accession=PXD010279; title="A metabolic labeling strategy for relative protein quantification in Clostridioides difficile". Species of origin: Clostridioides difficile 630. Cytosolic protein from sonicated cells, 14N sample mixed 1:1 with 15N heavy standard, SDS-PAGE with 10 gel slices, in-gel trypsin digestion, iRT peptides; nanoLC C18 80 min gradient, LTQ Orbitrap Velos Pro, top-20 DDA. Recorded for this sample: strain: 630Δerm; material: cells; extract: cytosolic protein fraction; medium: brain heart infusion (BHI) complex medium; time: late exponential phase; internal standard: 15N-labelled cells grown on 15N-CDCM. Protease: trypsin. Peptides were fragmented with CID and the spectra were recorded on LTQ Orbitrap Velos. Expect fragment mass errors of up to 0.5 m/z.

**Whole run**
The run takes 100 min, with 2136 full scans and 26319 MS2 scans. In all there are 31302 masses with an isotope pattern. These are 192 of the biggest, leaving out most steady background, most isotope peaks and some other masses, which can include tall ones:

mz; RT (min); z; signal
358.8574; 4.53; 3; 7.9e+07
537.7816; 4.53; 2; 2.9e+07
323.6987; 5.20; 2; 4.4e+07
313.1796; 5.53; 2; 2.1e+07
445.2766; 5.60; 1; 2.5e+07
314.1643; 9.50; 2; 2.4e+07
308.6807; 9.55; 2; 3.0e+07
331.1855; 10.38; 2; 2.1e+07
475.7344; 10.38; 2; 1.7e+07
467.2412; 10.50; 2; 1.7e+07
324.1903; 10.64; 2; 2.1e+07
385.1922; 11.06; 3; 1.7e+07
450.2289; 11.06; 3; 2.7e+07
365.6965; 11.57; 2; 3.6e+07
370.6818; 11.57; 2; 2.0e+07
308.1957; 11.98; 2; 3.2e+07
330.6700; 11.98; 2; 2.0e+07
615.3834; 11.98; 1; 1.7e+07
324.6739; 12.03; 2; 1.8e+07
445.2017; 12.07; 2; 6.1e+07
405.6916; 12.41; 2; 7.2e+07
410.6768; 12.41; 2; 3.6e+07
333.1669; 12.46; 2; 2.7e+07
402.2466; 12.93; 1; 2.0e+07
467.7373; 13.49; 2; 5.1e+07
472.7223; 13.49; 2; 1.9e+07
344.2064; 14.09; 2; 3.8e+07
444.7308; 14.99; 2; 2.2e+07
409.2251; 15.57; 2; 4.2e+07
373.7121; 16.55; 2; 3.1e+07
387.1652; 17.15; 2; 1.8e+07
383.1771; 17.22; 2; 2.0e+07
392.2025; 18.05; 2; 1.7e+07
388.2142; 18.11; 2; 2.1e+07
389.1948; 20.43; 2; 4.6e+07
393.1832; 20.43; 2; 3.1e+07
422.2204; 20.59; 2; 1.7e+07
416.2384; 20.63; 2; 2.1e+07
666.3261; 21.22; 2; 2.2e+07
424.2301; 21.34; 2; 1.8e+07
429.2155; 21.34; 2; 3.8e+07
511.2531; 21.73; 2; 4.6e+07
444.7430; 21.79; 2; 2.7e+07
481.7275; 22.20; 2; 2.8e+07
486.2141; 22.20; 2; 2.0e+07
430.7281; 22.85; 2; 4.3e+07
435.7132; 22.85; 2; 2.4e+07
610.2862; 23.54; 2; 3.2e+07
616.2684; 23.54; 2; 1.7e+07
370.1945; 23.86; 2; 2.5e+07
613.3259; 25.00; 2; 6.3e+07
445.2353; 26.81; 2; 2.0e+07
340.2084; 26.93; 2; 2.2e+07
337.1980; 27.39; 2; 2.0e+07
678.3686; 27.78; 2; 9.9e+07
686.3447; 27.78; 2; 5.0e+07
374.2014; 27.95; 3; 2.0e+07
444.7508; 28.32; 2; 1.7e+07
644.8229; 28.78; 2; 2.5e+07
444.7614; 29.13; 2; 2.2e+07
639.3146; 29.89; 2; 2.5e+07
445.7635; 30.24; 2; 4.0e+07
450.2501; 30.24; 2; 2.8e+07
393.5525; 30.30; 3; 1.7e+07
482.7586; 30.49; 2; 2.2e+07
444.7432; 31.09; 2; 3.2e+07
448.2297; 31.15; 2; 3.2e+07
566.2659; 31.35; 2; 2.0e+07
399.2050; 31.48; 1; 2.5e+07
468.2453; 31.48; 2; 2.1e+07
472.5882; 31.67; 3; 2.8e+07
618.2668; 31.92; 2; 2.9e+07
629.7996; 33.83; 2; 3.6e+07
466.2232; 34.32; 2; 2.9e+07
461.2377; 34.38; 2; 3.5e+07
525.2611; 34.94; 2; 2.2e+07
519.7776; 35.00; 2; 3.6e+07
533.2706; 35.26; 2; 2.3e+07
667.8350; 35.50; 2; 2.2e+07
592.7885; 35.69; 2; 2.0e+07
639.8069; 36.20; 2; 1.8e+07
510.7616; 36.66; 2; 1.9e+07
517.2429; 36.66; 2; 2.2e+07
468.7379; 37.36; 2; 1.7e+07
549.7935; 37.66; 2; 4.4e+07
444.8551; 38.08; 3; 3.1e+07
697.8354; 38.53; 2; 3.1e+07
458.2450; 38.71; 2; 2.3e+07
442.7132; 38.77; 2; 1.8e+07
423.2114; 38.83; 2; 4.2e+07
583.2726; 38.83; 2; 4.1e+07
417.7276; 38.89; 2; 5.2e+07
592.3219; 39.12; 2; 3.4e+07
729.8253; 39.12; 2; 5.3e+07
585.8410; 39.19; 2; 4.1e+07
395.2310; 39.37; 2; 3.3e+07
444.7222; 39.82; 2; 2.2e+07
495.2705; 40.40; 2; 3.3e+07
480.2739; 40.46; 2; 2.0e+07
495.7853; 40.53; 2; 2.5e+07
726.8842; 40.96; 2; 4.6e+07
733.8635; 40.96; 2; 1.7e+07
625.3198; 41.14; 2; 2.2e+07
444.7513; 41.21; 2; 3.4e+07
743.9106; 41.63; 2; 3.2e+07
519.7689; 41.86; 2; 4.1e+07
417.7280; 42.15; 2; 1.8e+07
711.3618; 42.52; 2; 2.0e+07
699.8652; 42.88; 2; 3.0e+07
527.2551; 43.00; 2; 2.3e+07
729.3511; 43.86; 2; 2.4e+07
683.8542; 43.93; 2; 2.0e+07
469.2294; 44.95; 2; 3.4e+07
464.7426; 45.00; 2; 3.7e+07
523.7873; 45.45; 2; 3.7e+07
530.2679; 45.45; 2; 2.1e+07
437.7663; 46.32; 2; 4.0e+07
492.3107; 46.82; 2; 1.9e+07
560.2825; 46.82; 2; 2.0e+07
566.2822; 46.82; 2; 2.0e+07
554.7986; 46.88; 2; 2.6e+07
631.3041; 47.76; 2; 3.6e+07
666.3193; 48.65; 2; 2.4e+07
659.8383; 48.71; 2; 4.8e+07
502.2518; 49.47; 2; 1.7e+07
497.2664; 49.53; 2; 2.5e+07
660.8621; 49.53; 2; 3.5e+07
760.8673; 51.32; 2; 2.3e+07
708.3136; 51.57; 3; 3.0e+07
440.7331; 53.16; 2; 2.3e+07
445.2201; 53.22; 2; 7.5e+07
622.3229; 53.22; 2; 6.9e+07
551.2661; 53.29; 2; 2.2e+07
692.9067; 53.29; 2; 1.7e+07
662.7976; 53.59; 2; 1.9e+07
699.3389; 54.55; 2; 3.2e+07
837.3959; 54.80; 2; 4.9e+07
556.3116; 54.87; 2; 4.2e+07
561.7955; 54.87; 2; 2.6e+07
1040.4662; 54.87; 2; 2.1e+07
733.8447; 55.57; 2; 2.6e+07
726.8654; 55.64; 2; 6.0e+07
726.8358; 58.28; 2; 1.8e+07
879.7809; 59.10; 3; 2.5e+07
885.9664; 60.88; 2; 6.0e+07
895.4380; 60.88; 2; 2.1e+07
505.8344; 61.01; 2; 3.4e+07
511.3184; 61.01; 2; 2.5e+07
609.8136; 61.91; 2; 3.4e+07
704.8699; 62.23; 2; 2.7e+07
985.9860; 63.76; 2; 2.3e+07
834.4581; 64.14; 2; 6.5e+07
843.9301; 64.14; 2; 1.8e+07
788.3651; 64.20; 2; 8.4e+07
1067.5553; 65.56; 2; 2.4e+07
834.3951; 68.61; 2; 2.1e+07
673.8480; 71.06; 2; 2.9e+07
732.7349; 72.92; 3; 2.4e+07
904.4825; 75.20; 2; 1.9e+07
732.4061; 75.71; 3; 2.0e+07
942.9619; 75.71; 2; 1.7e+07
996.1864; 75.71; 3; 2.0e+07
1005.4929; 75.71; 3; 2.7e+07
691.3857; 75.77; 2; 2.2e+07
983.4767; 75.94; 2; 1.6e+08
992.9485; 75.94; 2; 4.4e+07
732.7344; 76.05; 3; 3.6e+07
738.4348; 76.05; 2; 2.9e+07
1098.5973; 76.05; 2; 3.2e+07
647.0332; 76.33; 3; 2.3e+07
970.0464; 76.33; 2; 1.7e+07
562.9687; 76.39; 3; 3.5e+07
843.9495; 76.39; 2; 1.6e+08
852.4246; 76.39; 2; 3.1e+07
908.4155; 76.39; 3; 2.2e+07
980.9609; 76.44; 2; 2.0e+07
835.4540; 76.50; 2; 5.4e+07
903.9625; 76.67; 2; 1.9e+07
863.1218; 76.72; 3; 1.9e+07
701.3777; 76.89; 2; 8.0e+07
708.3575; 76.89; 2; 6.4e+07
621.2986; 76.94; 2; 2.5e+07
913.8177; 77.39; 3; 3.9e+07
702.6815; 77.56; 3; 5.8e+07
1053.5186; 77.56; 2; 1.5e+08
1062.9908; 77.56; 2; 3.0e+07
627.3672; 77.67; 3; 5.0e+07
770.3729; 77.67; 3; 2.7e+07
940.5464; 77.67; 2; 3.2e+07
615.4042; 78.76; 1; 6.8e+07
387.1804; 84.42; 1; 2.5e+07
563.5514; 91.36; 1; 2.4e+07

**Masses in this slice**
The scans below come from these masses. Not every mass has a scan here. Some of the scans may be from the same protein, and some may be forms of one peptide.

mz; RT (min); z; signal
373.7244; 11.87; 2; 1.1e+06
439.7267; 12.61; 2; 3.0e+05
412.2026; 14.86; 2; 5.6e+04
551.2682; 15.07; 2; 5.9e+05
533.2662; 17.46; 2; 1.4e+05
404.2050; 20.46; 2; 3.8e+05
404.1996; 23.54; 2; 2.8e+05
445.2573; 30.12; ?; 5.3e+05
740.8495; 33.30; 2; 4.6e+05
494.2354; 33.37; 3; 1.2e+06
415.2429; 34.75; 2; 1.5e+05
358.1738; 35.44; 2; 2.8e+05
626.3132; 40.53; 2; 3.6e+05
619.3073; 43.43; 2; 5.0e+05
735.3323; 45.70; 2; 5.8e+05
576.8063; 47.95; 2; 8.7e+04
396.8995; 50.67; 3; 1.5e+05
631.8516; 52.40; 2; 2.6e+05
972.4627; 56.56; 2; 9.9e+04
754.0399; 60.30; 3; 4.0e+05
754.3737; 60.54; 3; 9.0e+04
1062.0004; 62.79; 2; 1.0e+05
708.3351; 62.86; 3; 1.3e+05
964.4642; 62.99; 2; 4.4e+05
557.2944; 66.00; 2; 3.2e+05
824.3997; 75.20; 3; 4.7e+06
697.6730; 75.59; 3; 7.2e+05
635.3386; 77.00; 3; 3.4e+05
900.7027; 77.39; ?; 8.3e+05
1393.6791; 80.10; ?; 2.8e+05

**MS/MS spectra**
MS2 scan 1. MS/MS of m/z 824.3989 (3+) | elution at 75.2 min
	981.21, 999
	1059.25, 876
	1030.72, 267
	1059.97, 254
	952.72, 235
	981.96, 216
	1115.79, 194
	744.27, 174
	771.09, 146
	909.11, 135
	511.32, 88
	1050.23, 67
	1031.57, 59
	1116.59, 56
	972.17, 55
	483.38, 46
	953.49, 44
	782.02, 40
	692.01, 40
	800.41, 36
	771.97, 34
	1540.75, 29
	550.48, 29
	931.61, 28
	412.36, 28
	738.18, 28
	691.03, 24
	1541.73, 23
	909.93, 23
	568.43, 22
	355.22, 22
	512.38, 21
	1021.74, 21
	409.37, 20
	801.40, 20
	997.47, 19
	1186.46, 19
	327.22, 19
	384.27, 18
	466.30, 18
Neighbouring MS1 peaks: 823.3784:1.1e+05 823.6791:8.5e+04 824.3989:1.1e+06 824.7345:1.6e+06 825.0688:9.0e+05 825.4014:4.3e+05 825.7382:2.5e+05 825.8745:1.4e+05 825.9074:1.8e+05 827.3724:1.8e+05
Peak identities:
1540.75 → y12
771.09 → y12^2+
909.11 → y14^2+
952.72 → y15^2+
981.21 → y16^2+
1030.72 → y17^2+
1059.25 → y18^2+
1115.79 → y19^2+
744.27 → y19^3+
782.02 → y20^3+
355.22 → b4
412.36 → b5
511.32 → b6
568.43 → b7
931.61 → b10
972.17 → y16-H2O^2+
1021.74 → y17-H2O^2+
1050.23 → y18-H2O^2+
800.41 → b9-H2O
483.38 → a6
512.38 → b6 isotope
801.40 → b9-H2O isotope
1541.73 → y12 isotope
Best match: AGILGVGSYLPEQSYDNFHFEK
Conf.: fairly high, 90%
Protein: Beta-ketoacyl-[acyl-carrier-protein] synthase III (fabH, Q18B40)

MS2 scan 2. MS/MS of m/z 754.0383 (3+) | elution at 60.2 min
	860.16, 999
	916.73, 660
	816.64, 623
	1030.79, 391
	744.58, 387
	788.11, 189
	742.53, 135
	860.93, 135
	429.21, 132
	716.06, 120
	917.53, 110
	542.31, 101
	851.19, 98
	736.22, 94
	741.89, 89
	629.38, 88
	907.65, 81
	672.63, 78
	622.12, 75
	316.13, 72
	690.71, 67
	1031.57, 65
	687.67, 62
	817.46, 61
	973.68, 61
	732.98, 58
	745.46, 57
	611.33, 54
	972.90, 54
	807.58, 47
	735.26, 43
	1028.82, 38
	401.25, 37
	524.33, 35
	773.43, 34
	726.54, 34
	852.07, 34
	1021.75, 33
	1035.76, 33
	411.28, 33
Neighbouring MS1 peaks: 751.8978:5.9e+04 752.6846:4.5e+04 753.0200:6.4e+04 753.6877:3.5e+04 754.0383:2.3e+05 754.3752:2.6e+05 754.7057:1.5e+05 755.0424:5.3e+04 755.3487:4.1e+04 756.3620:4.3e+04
Peak identities:
622.12 → y10^2+
716.06 → y12^2+
744.58 → y13^2+
788.11 → y14^2+
816.64 → y15^2+
860.16 → y16^2+
1030.79 → y19^2+
316.13 → b3
429.21 → b4
542.31 → b5
629.38 → b6
773.43 → b8
851.19 → y16-H2O^2+
411.28 → b4-H2O
524.33 → b5-H2O
401.25 → a4
916.73 → y17^2+ or y7
Best match: SIDIISGSGSTPNDLLDERDR
Conf.: high, 99%
Protein: Flagellar hook-associated protein 1 (flgK, Q18CW5)

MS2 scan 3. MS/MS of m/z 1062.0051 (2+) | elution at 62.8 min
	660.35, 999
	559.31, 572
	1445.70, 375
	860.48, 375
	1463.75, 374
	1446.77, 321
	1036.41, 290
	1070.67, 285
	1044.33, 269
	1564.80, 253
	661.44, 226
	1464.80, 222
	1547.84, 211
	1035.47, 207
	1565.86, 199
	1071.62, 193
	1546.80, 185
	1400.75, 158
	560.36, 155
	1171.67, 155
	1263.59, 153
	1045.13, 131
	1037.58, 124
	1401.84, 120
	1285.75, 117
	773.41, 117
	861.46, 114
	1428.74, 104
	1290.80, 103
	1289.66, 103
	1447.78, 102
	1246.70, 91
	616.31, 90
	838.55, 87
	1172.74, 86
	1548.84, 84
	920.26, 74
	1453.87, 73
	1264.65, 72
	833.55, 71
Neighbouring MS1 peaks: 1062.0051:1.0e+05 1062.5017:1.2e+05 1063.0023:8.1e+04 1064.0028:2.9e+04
Peak identities:
559.31 → y5
660.35 → y6
773.41 → y7
860.48 → y8
1070.67 → y10
1171.67 → y11
1285.75 → y12
1400.75 → y13
1263.59 → b11
1463.75 → b13
1564.80 → b14
1035.47 → b9-H2O
1036.41 → b9-NH3
1445.70 → b13-H2O
1546.80 → b14-H2O
560.36 → y5 isotope
661.44 → y6 isotope
861.46 → y8 isotope
1037.58 → b9-NH3 isotope
1071.62 → y10 isotope
1172.74 → y11 isotope
1264.65 → b11 isotope
1401.84 → y13 isotope
1446.77 → b13-H2O isotope
1464.80 → b13 isotope
1565.86 → b14 isotope
Best match: IAEDYMDNTPLSITPADTR
Conf.: fairly high, 90%
Protein: UPF0597 protein CD630_32320 (CD630_32320, Q17ZX7)

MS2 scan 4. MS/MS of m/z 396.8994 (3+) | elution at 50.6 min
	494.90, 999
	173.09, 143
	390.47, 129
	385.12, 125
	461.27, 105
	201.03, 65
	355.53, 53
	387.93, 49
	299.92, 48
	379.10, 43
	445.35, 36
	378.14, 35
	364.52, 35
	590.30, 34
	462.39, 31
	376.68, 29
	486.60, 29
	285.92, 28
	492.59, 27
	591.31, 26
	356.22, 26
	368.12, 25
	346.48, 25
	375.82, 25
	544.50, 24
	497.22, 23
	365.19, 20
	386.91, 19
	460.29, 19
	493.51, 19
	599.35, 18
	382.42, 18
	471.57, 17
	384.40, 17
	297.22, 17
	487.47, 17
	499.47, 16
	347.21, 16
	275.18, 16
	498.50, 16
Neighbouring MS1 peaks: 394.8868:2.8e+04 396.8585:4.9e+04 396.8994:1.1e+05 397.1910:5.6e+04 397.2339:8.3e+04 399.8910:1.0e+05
Peak identities:
590.30 → y5
387.93 → y7^2+
445.35 → y8^2+
494.90 → y9^2+
201.03 → b2
173.09 → a2
Best match: SIVDAISLDKK
Conf.: high, 99%
Protein: 3-dehydroquinate synthase (aroB, Q187E4)

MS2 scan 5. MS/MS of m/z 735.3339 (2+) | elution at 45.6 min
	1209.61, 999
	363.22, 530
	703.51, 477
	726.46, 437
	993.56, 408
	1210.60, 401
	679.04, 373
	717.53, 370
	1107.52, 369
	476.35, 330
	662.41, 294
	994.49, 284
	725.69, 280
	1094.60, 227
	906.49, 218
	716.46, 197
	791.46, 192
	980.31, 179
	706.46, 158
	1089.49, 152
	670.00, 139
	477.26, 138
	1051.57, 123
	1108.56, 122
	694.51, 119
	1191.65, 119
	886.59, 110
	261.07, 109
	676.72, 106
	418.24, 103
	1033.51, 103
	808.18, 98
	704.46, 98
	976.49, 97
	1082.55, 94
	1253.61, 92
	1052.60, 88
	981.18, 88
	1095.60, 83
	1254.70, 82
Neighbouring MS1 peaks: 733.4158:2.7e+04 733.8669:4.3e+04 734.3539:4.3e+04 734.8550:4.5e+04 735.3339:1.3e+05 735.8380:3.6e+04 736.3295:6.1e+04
Peak identities:
363.22 → y3
476.35 → y4
662.41 → y5
791.46 → y6
906.49 → y7
993.56 → y8
1094.60 → y9
1209.61 → y10
679.04 → y11^2+
261.07 → b2
477.26 → b4
1107.52 → b9
1191.65 → y10-H2O
670.00 → y11-H2O^2+
1089.49 → b9-H2O
976.49 → y8-NH3 or b8-H2O
726.46 → prec-H2O^2+
1095.60 → y9 isotope
1108.56 → b9 isotope
1210.60 → y10 isotope
Best match: IM[+15.9949]DTSDEWISTR
Conf.: high, 99%
Protein: Beta-ketoacyl-[acyl-carrier-protein] synthase III (fabH, Q18B40)

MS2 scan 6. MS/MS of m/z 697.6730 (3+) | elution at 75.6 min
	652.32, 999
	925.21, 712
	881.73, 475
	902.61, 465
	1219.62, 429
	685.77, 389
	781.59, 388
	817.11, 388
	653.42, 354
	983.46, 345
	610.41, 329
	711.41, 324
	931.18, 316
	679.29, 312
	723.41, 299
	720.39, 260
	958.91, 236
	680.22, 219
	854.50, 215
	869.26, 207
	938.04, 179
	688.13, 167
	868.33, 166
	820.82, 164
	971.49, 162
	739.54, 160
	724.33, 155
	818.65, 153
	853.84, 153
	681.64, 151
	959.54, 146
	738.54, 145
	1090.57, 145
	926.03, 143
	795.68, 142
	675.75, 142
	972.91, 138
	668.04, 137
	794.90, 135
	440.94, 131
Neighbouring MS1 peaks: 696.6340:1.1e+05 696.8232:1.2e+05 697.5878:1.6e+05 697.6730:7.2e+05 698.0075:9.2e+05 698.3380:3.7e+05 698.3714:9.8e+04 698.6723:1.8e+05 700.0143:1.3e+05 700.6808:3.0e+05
Peak identities:
652.32 → y6
723.41 → y7
854.50 → y8
983.46 → y9
668.04 → y12^2+
781.59 → y14^2+
817.11 → y15^2+
881.73 → y16^2+
931.18 → y17^2+
720.39 → b13^2+
1090.57 → b10-H2O
610.41 → b11-H2O^2+
711.41 → b13-H2O^2+
653.42 → y6 isotope
Best match: ETVEANLHTIEMAGSDVFK
Conf.: high, 99%
Protein: Beta-ketoacyl-[acyl-carrier-protein] synthase III (fabH, Q18B40)

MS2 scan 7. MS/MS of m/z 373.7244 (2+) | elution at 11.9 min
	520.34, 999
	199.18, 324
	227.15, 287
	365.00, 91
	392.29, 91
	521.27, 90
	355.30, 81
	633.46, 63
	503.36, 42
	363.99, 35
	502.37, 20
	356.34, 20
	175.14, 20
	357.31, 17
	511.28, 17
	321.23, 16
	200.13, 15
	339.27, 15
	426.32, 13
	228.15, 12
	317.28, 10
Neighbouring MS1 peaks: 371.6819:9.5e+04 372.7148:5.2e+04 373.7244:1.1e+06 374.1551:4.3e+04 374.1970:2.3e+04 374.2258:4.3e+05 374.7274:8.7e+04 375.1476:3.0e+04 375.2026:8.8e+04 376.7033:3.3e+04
Peak identities:
321.23 → y3
392.29 → y4
520.34 → y5
633.46 → y6
227.15 → b2
355.30 → b3
426.32 → b4
503.36 → y5-NH3
199.18 → a2
365.00 → prec-H2O^2+
356.34 → b3 isotope
521.27 → y5 isotope
Best match: IIQASSK
Conf.: high, 99%
Protein: Beta-ketoacyl-[acyl-carrier-protein] synthase III (fabH, Q18B40)

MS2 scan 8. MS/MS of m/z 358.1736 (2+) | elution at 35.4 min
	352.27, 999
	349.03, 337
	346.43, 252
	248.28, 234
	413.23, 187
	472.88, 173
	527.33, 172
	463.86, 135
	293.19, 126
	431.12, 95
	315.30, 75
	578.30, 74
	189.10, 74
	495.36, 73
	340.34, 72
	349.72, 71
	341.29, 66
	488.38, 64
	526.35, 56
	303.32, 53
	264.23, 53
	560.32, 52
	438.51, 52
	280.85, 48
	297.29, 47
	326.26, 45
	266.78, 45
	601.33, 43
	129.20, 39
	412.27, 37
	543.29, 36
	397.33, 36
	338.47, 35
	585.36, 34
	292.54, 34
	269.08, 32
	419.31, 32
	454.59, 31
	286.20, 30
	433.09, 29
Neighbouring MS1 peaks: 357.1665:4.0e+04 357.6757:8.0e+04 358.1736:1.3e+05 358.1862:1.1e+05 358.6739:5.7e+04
Peak identities: none made
Best match: unidentified

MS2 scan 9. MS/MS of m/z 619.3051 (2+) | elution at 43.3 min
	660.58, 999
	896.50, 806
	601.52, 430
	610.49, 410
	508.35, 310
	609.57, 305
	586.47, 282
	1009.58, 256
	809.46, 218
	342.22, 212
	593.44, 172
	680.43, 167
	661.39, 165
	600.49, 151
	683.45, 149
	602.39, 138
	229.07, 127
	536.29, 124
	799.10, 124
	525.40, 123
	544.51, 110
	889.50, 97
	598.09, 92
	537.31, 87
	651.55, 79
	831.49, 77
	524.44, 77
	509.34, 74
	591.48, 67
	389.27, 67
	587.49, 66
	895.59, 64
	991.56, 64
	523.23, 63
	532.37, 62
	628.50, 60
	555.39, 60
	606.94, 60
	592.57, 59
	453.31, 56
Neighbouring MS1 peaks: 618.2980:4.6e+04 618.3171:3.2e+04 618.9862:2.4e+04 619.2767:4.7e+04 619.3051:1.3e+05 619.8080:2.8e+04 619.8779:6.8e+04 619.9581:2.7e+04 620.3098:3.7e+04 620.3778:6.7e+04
Peak identities:
389.27 → y3
536.29 → y4
593.44 → y5
680.43 → y6
809.46 → y7
896.50 → y8
1009.58 → y9
229.07 → b2
342.22 → b3
991.56 → y9-H2O
831.49 → b8-H2O
610.49 → prec-H2O^2+
Best match: NNLSESGFEIK
Conf.: high, 99%
Protein: 3-dehydroquinate synthase (aroB, Q187E4)

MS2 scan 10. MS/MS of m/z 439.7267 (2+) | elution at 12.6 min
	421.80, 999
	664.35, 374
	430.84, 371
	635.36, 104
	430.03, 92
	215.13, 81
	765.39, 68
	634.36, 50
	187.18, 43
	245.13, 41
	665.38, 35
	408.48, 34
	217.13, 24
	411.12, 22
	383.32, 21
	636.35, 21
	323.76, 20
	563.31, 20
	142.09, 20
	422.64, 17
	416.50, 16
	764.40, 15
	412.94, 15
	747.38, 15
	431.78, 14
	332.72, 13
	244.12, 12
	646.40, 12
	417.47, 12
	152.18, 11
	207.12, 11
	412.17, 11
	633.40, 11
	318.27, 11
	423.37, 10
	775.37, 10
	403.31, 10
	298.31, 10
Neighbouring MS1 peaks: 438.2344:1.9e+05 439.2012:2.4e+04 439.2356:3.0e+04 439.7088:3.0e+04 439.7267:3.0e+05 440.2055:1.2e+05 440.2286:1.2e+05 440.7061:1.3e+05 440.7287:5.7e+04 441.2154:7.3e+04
Peak identities:
563.31 → y5
664.35 → y6
765.39 → y7
383.32 → y7^2+
215.13 → b2
217.13 → y2-NH3
323.76 → y6-H2O^2+
187.18 → a2
430.84 → prec-H2O^2+
665.38 → y6 isotope
Best match: LTTEEASK
Conf.: medium, 80%
Protein: Flagellar hook-associated protein 1 (flgK, Q18CW5), if the peptide is right

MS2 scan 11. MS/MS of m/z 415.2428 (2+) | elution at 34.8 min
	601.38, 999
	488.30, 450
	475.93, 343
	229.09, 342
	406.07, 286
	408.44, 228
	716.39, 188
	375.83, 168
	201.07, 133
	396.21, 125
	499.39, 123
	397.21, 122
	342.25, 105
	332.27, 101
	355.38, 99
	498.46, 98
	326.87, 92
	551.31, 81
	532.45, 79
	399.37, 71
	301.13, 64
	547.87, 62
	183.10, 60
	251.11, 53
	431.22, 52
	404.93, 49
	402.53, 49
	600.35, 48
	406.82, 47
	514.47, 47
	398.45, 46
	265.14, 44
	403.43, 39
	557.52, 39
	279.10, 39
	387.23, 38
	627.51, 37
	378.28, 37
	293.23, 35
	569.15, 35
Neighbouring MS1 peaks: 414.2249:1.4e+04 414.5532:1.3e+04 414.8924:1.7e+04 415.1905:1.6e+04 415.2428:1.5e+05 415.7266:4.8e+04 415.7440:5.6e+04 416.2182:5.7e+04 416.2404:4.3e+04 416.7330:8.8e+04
Peak identities:
332.27 → y4
431.22 → y5
488.30 → y6
601.38 → y7
716.39 → y8
229.09 → b2
342.25 → b3
399.37 → b4
551.31 → b6-H2O
201.07 → a2
406.07 → prec-H2O^2+
Best match: IDIGVAGGK
Conf.: high, 99%
Protein: Flagellar hook-associated protein 1 (flgK, Q18CW5)

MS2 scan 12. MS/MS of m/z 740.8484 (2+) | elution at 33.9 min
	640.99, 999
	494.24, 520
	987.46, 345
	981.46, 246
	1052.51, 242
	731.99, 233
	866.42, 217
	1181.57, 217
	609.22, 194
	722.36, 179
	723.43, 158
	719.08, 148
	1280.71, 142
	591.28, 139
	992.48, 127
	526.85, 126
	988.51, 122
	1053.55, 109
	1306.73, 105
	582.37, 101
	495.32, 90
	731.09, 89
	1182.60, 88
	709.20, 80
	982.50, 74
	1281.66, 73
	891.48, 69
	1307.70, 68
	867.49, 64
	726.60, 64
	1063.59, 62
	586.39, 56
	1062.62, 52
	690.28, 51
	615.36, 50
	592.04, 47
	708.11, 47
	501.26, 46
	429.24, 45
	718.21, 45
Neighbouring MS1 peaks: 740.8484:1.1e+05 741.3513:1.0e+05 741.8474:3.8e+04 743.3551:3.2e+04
Peak identities:
494.24 → y4
609.22 → y5
866.42 → y7
981.46 → y8
1052.51 → y9
526.85 → y9^2+
1181.57 → y10
1280.71 → y11
640.99 → y11^2+
690.28 → y12^2+
429.24 → b4
615.36 → b6
987.46 → b9
1306.73 → b12
582.37 → y10-H2O^2+
591.28 → y5-H2O or y10^2+
731.99 → prec-H2O^2+
495.32 → y4 isotope
867.49 → y7 isotope
982.50 → y8 isotope
988.51 → b9 isotope
1053.55 → y9 isotope
1182.60 → y10 isotope
1281.66 → y11 isotope
1307.70 → b12 isotope
Best match: TVVEADEKDFGDR
Conf.: high, 99%
Protein: 3-dehydroquinate synthase (aroB, Q187E4)

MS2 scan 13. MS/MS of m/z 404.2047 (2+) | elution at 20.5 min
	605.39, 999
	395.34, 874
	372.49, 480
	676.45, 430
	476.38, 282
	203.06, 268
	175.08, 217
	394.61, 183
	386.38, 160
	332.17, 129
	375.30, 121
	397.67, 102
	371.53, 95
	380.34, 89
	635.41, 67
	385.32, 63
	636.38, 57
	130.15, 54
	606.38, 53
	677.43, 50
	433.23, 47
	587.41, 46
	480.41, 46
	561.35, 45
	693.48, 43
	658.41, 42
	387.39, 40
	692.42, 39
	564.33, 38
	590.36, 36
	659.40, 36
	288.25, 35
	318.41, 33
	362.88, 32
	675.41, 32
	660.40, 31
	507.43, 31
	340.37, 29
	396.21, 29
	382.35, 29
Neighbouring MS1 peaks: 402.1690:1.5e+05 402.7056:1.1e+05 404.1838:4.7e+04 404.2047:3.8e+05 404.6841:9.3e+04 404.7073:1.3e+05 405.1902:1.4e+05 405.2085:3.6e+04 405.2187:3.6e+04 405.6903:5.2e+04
Peak identities:
288.25 → y2
375.30 → y3
476.38 → y4
605.39 → y5
676.45 → y6
203.06 → b2
332.17 → b3
433.23 → b4
587.41 → y5-H2O
658.41 → y6-H2O
175.08 → y1 or a2
395.34 → prec-H2O^2+
606.38 → y5 isotope
677.43 → y6 isotope
Best match: MAETSLR
Conf.: high, 99%
Protein: Beta-ketoacyl-[acyl-carrier-protein] synthase III (fabH, Q18B40)

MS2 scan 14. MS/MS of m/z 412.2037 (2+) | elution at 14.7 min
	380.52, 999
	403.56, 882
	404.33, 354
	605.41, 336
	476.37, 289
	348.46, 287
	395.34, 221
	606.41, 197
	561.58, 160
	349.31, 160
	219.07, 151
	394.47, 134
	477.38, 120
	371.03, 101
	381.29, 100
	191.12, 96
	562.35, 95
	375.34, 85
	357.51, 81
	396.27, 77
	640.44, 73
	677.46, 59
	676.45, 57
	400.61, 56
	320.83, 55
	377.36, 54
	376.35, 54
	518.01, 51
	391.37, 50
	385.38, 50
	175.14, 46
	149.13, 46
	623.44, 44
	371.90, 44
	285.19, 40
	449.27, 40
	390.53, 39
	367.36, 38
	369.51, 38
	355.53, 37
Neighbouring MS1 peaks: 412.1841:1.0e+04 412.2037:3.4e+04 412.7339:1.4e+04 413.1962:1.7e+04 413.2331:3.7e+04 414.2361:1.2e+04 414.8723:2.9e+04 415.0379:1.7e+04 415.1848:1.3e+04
Against scan 13, the neutral mass is about 16.00 Da heavier. Recurring here: scan 13's y3, y4, y5 and y6. Shifted by that mass: scan 13's b2 to 219.07, b4 to 449.27.
Peak identities:
175.14 → y1
375.34 → y3
476.37 → y4
605.41 → y5
676.45 → y6
219.07 → b2
449.27 → b4
191.12 → a2
403.56 → prec-H2O^2+
477.38 → y4 isotope
Best match: M[+15.9949]AETSLR
Conf.: high, 98%
Protein: Beta-ketoacyl-[acyl-carrier-protein] synthase III (fabH, Q18B40)

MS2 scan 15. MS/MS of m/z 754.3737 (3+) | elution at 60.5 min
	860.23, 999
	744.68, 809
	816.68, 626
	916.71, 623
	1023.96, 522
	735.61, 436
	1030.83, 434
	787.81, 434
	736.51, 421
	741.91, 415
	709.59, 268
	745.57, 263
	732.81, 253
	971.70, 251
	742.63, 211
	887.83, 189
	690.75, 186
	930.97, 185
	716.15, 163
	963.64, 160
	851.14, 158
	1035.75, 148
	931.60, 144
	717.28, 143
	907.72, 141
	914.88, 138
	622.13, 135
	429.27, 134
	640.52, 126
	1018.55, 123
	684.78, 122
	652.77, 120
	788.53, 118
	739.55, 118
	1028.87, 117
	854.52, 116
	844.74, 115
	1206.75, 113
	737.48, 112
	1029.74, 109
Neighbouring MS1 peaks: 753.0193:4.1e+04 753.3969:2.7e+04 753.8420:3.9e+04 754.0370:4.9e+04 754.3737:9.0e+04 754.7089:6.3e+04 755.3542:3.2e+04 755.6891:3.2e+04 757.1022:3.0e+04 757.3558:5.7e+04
Peak identities:
622.13 → y10^2+
716.15 → y12^2+
744.68 → y13^2+
787.81 → y14^2+
816.68 → y15^2+
860.23 → y16^2+
1030.83 → y19^2+
429.27 → b4
1018.55 → b11
916.71 → y17^2+ or y7
Best match: SIDIISGSGSTPNDLLDERDR isolated at M+1
Conf.: high, 98%
Protein: Flagellar hook-associated protein 1 (flgK, Q18CW5)

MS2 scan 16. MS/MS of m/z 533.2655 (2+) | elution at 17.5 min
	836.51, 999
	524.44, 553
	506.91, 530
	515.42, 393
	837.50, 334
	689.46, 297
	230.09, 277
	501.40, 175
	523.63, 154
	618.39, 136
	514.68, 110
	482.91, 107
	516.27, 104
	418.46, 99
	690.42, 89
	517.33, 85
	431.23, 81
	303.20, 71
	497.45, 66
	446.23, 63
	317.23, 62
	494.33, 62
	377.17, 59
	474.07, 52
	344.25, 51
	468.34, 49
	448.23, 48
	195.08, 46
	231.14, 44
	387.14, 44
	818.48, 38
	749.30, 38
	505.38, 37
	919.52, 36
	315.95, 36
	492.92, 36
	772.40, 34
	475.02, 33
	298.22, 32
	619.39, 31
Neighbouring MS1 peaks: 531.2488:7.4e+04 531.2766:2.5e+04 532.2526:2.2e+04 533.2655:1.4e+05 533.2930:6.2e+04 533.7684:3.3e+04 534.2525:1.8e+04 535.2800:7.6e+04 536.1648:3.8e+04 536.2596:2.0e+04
Peak identities:
317.23 → y3
446.23 → y4
517.33 → y5
618.39 → y6
689.46 → y7
836.51 → y8
482.91 → y9^2+
230.09 → b2
377.17 → b3
448.23 → b4
749.30 → b7
919.52 → b9
818.48 → y8-H2O
431.23 → b4-NH3
524.44 → prec-H2O^2+
619.39 → y6 isotope
690.42 → y7 isotope
837.50 → y8 isotope
Best match: TQM[+15.9949]ATAEGLK
Conf.: high, 99%
Protein: Band 7 domain-containing protein (CD630_08810, Q18A72)

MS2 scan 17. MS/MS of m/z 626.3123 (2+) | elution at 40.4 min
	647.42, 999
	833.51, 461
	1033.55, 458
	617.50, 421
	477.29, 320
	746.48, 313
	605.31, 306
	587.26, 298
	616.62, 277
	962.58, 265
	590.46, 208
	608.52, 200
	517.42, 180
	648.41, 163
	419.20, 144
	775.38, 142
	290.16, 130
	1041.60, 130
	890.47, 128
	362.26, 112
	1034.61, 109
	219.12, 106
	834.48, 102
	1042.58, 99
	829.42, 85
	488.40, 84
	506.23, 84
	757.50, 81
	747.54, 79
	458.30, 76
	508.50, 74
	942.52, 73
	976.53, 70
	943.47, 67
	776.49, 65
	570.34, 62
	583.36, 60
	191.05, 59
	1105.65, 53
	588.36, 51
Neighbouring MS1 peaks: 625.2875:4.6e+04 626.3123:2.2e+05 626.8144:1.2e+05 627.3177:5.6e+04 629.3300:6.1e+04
Peak identities:
362.26 → y3
477.29 → y4
590.46 → y5
647.42 → y6
746.48 → y7
833.51 → y8
962.58 → y9
1033.55 → y10
517.42 → y10^2+
219.12 → b2
290.16 → b3
419.20 → b4
506.23 → b5
605.31 → b6
775.38 → b8
890.47 → b9
1105.65 → b11
508.50 → y10-H2O^2+
488.40 → b5-H2O
587.26 → b6-H2O
757.50 → b8-H2O
191.05 → a2
617.50 → prec-H2O^2+
648.41 → y6 isotope
776.49 → b8 isotope
834.48 → y8 isotope
1034.61 → y10 isotope
Best match: AFAESVGLDSQK
Conf.: high, 99%
Protein: Flagellar hook-associated protein 1 (flgK, Q18CW5)

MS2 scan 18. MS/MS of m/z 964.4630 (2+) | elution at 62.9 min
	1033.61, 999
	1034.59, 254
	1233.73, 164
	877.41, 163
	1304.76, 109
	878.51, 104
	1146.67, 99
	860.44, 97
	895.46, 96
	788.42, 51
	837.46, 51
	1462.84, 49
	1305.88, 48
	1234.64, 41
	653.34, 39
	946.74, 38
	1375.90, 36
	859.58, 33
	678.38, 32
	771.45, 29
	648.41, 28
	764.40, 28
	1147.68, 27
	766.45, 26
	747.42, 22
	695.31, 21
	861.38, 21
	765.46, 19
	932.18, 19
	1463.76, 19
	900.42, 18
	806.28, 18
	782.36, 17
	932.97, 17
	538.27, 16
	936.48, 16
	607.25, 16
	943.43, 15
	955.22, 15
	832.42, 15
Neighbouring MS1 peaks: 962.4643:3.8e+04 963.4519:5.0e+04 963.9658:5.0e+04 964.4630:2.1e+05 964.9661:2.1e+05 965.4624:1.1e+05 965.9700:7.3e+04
Peak identities:
653.34 → y5
766.45 → y6
837.46 → y7
1033.61 → y9
1146.67 → y10
1233.73 → y11
1304.76 → y12
1375.90 → y13
1462.84 → y14
695.31 → b7
782.36 → b8
895.46 → b9
788.42 → y15-H2O^2+
607.25 → b6-NH3
678.38 → b7-NH3
764.40 → b8-H2O
877.41 → b9-H2O
878.51 → b9-H2O isotope
1034.59 → y9 isotope
1147.68 → y10 isotope
1234.64 → y11 isotope
1305.88 → y12 isotope
1463.76 → y14 isotope
Best match: YGNMSAASIPVALDEAYR
Conf.: high, 99%
Protein: Beta-ketoacyl-[acyl-carrier-protein] synthase III (fabH, Q18B40)

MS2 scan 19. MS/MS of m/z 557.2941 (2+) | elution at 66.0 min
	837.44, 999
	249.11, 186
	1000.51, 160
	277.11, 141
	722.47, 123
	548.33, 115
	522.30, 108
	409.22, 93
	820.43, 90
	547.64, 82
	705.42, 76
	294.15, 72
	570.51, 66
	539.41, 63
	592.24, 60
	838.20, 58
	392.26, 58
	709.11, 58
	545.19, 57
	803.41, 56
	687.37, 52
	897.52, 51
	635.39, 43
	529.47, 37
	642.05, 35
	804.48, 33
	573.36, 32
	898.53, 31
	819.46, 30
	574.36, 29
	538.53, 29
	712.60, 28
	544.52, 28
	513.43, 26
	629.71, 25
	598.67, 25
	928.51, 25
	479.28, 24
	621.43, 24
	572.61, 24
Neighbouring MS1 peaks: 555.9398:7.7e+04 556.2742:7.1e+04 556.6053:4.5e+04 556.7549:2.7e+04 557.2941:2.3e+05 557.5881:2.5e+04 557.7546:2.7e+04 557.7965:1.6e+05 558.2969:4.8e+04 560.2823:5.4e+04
Peak identities:
294.15 → y2
409.22 → y3
522.30 → y4
635.39 → y5
722.47 → y6
837.44 → y7
1000.51 → y8
277.11 → b2
479.28 → b4
592.24 → b5
820.43 → b7
819.46 → y7-H2O
687.37 → b6-H2O
249.11 → a2
548.33 → prec-H2O^2+
Best match: IYDSLLDFK
Conf.: high, 99%
Protein: 3-dehydroquinate synthase (aroB, Q187E4)

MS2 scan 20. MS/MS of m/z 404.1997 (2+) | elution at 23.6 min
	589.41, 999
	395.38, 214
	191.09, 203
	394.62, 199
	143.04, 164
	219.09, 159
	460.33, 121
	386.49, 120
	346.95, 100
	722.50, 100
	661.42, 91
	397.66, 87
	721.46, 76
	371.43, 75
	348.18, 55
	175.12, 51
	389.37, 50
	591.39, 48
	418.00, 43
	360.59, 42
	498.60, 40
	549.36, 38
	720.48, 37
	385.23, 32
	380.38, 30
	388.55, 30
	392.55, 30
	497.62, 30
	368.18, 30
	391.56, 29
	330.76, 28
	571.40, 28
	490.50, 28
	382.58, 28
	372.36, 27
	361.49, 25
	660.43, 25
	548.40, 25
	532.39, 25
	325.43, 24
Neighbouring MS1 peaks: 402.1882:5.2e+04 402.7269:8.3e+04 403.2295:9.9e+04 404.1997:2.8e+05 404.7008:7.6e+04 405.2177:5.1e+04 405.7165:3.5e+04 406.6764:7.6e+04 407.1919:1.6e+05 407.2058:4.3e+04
Peak identities:
389.37 → y3
460.33 → y4
589.41 → y5
720.48 → y6
219.09 → b2
348.18 → b3
532.39 → b5
661.42 → b6
571.40 → y5-H2O
191.09 → a2
395.38 → prec-H2O^2+
Best match: SMEALEK
Conf.: high, 99%
Protein: Band 7 domain-containing protein (CD630_08810, Q18A72)

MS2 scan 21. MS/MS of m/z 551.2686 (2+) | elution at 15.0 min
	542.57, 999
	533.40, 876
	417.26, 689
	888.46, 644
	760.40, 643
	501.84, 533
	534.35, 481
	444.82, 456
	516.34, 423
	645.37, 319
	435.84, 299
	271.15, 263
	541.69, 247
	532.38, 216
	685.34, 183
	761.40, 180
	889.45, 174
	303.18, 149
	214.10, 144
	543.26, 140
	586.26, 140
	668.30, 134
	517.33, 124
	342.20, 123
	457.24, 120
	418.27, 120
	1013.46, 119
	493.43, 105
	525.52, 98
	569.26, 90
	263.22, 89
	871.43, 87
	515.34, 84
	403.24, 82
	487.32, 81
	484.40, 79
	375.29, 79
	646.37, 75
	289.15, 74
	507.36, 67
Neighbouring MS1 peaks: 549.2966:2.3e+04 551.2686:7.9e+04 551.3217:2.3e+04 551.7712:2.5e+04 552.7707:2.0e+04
Peak identities:
303.18 → y2
417.26 → y3
516.34 → y4
645.37 → y5
760.40 → y6
888.46 → y7
444.82 → y7^2+
501.84 → y8^2+
214.10 → b2
342.20 → b3
457.24 → b4
586.26 → b5
685.34 → b6
871.43 → y7-NH3
435.84 → y7-H2O^2+
569.26 → b5-NH3
668.30 → b6-NH3
542.57 → prec-H2O^2+
418.27 → y3 isotope
517.33 → y4 isotope
646.37 → y5 isotope
761.40 → y6 isotope
889.45 → y7 isotope
Best match: VNQDEVNQR
Conf.: high, 99%
Protein: Flagellar hook-associated protein 1 (flgK, Q18CW5)

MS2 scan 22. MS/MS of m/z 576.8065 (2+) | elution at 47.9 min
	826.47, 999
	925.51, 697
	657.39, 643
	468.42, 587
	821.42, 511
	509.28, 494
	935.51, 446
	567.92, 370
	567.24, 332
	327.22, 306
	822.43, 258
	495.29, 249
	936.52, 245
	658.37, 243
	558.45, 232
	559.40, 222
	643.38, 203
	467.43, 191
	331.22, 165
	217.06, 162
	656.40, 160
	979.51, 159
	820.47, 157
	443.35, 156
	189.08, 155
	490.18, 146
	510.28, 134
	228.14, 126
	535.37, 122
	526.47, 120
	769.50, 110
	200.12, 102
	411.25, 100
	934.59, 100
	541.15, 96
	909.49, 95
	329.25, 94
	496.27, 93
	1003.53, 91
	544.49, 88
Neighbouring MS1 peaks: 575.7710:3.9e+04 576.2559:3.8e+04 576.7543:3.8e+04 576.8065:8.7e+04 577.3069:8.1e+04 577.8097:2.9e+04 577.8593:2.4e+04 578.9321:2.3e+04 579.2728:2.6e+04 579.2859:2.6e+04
Peak identities:
535.37 → y4
769.50 → y6
826.47 → y7
925.51 → y8
228.14 → b2
327.22 → b3
909.49 → b8
200.12 → a2
567.92 → prec-H2O^2+
Best match: NLVGSFYQPK
Conf.: high, 99%
Protein: 3-dehydroquinate synthase (aroB, Q187E4)

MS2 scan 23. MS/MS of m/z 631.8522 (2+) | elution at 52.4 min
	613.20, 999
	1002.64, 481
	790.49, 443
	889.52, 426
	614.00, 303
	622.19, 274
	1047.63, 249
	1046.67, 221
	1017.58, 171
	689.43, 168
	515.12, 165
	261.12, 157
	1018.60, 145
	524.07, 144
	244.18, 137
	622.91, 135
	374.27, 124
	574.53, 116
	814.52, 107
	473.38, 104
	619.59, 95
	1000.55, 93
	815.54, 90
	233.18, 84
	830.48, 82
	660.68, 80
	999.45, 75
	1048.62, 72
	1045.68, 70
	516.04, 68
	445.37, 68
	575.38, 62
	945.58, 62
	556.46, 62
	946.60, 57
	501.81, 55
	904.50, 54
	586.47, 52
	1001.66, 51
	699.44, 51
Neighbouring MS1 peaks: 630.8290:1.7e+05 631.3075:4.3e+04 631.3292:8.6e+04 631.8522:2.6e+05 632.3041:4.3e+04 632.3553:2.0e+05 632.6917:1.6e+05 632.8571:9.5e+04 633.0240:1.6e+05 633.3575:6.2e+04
Peak identities:
790.49 → y7
889.52 → y8
1002.64 → y9
501.81 → y9^2+
261.12 → b2
374.27 → b3
473.38 → b4
1045.68 → b9
244.18 → b2-NH3
233.18 → a2
904.50 → a8
574.53 → y5 or b5
689.43 → y6 or b6
622.91 → prec-H2O^2+
Best match: IFIVTDENIAK
Conf.: high, 99%
Protein: 3-dehydroquinate synthase (aroB, Q187E4)

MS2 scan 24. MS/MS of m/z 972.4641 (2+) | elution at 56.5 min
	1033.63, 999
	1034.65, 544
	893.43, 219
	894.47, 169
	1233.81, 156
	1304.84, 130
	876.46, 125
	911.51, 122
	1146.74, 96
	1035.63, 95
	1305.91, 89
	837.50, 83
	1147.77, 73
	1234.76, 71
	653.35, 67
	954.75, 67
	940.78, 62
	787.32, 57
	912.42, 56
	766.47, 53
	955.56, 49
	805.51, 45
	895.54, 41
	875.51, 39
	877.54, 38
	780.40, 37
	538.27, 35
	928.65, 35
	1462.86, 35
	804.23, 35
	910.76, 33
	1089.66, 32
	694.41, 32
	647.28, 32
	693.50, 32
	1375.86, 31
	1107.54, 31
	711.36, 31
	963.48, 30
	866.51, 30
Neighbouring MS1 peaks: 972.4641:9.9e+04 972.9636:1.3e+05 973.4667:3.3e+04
Compared with scan 18, the neutral mass is about 16.00 Da heavier. Recurring here: scan 18's y6, y7, y9, y10, y11, y12, y13 and y14. Moved by the same mass: that scan's b7 to 711.36, b9 to 911.51.
Peak identities:
538.27 → y4
653.35 → y5
766.47 → y6
837.50 → y7
1033.63 → y9
1146.74 → y10
1233.81 → y11
1304.84 → y12
1375.86 → y13
1462.86 → y14
805.51 → y15^2+
711.36 → b7
911.51 → b9
1107.54 → b11
693.50 → b7-H2O
694.41 → b7-NH3
780.40 → b8-H2O
893.43 → b9-H2O
1089.66 → b11-H2O
963.48 → prec-H2O^2+
912.42 → b9 isotope
1034.65 → y9 isotope
1147.77 → y10 isotope
1234.76 → y11 isotope
1305.91 → y12 isotope
Best match: YGNM[+15.9949]SAASIPVALDEAYR
Conf.: high, 99%
Protein: Beta-ketoacyl-[acyl-carrier-protein] synthase III (fabH, Q18B40)

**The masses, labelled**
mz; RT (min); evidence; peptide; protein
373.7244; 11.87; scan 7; IIQASSK; fabH
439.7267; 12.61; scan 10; LTTEEASK (uncertain); flgK, if the peptide is right
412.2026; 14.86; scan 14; M[+15.9949]AETSLR; fabH
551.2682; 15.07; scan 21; VNQDEVNQR; flgK
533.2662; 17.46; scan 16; TQM[+15.9949]ATAEGLK; Band 7 domain-containing protein (Q18A72)
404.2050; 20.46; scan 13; MAETSLR; fabH
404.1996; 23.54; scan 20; SMEALEK; Band 7 domain-containing protein (Q18A72)
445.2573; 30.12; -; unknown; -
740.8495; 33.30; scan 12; TVVEADEKDFGDR; aroB
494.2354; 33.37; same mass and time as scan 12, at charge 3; TVVEADEKDFGDR; aroB
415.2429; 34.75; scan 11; IDIGVAGGK; flgK
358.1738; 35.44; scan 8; unknown; -
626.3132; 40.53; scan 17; AFAESVGLDSQK; flgK
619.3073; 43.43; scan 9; NNLSESGFEIK; aroB
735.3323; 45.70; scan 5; IM[+15.9949]DTSDEWISTR; fabH
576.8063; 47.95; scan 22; NLVGSFYQPK; aroB
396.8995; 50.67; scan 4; SIVDAISLDKK; aroB
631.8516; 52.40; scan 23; IFIVTDENIAK; aroB
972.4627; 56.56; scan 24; YGNM[+15.9949]SAASIPVALDEAYR; fabH
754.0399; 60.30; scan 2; SIDIISGSGSTPNDLLDERDR; flgK
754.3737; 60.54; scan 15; SIDIISGSGSTPNDLLDERDR isolated at M+1; flgK
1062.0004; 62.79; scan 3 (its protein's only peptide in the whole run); IAEDYMDNTPLSITPADTR; CD630_32320 (rests on one peptide)
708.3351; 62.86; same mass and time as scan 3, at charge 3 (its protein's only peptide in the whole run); IAEDYMDNTPLSITPADTR; CD630_32320 (rests on one peptide)
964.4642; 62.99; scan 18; YGNMSAASIPVALDEAYR; fabH
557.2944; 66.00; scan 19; IYDSLLDFK; aroB
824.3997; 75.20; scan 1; AGILGVGSYLPEQSYDNFHFEK; fabH
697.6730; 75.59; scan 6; ETVEANLHTIEMAGSDVFK; fabH
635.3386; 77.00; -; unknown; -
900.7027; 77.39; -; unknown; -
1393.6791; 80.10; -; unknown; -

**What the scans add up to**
- Scans 1, 5, 6, 7, 13, 14, 18 and 24: 6 peptides of Beta-ketoacyl-[acyl-carrier-protein] synthase III (fabH, Q18B40). These scans cover residues 5-38, 205-223, 229-235, 259-265 and 281-298 of its 328 residues.
- Scans 2, 11, 15, 17 and 21: 4 peptides of Flagellar hook-associated protein 1 (flgK, Q18CW5). These scans cover residues 193-213, 344-352 and 362-382 of its 436 residues. Scan 10 may belong here too.
- Scans 4, 9, 12, 19, 22 and 23: 6 peptides of 3-dehydroquinate synthase (aroB, Q187E4). These scans cover residues 39-49, 57-67, 86-94, 154-163, 228-240 and 313-323 of its 354 residues.
- Scans 16 and 20: 2 peptides of Band 7 domain-containing protein (CD630_08810, Q18A72). These scans cover residues 261-270 and 290-296 of its 347 residues.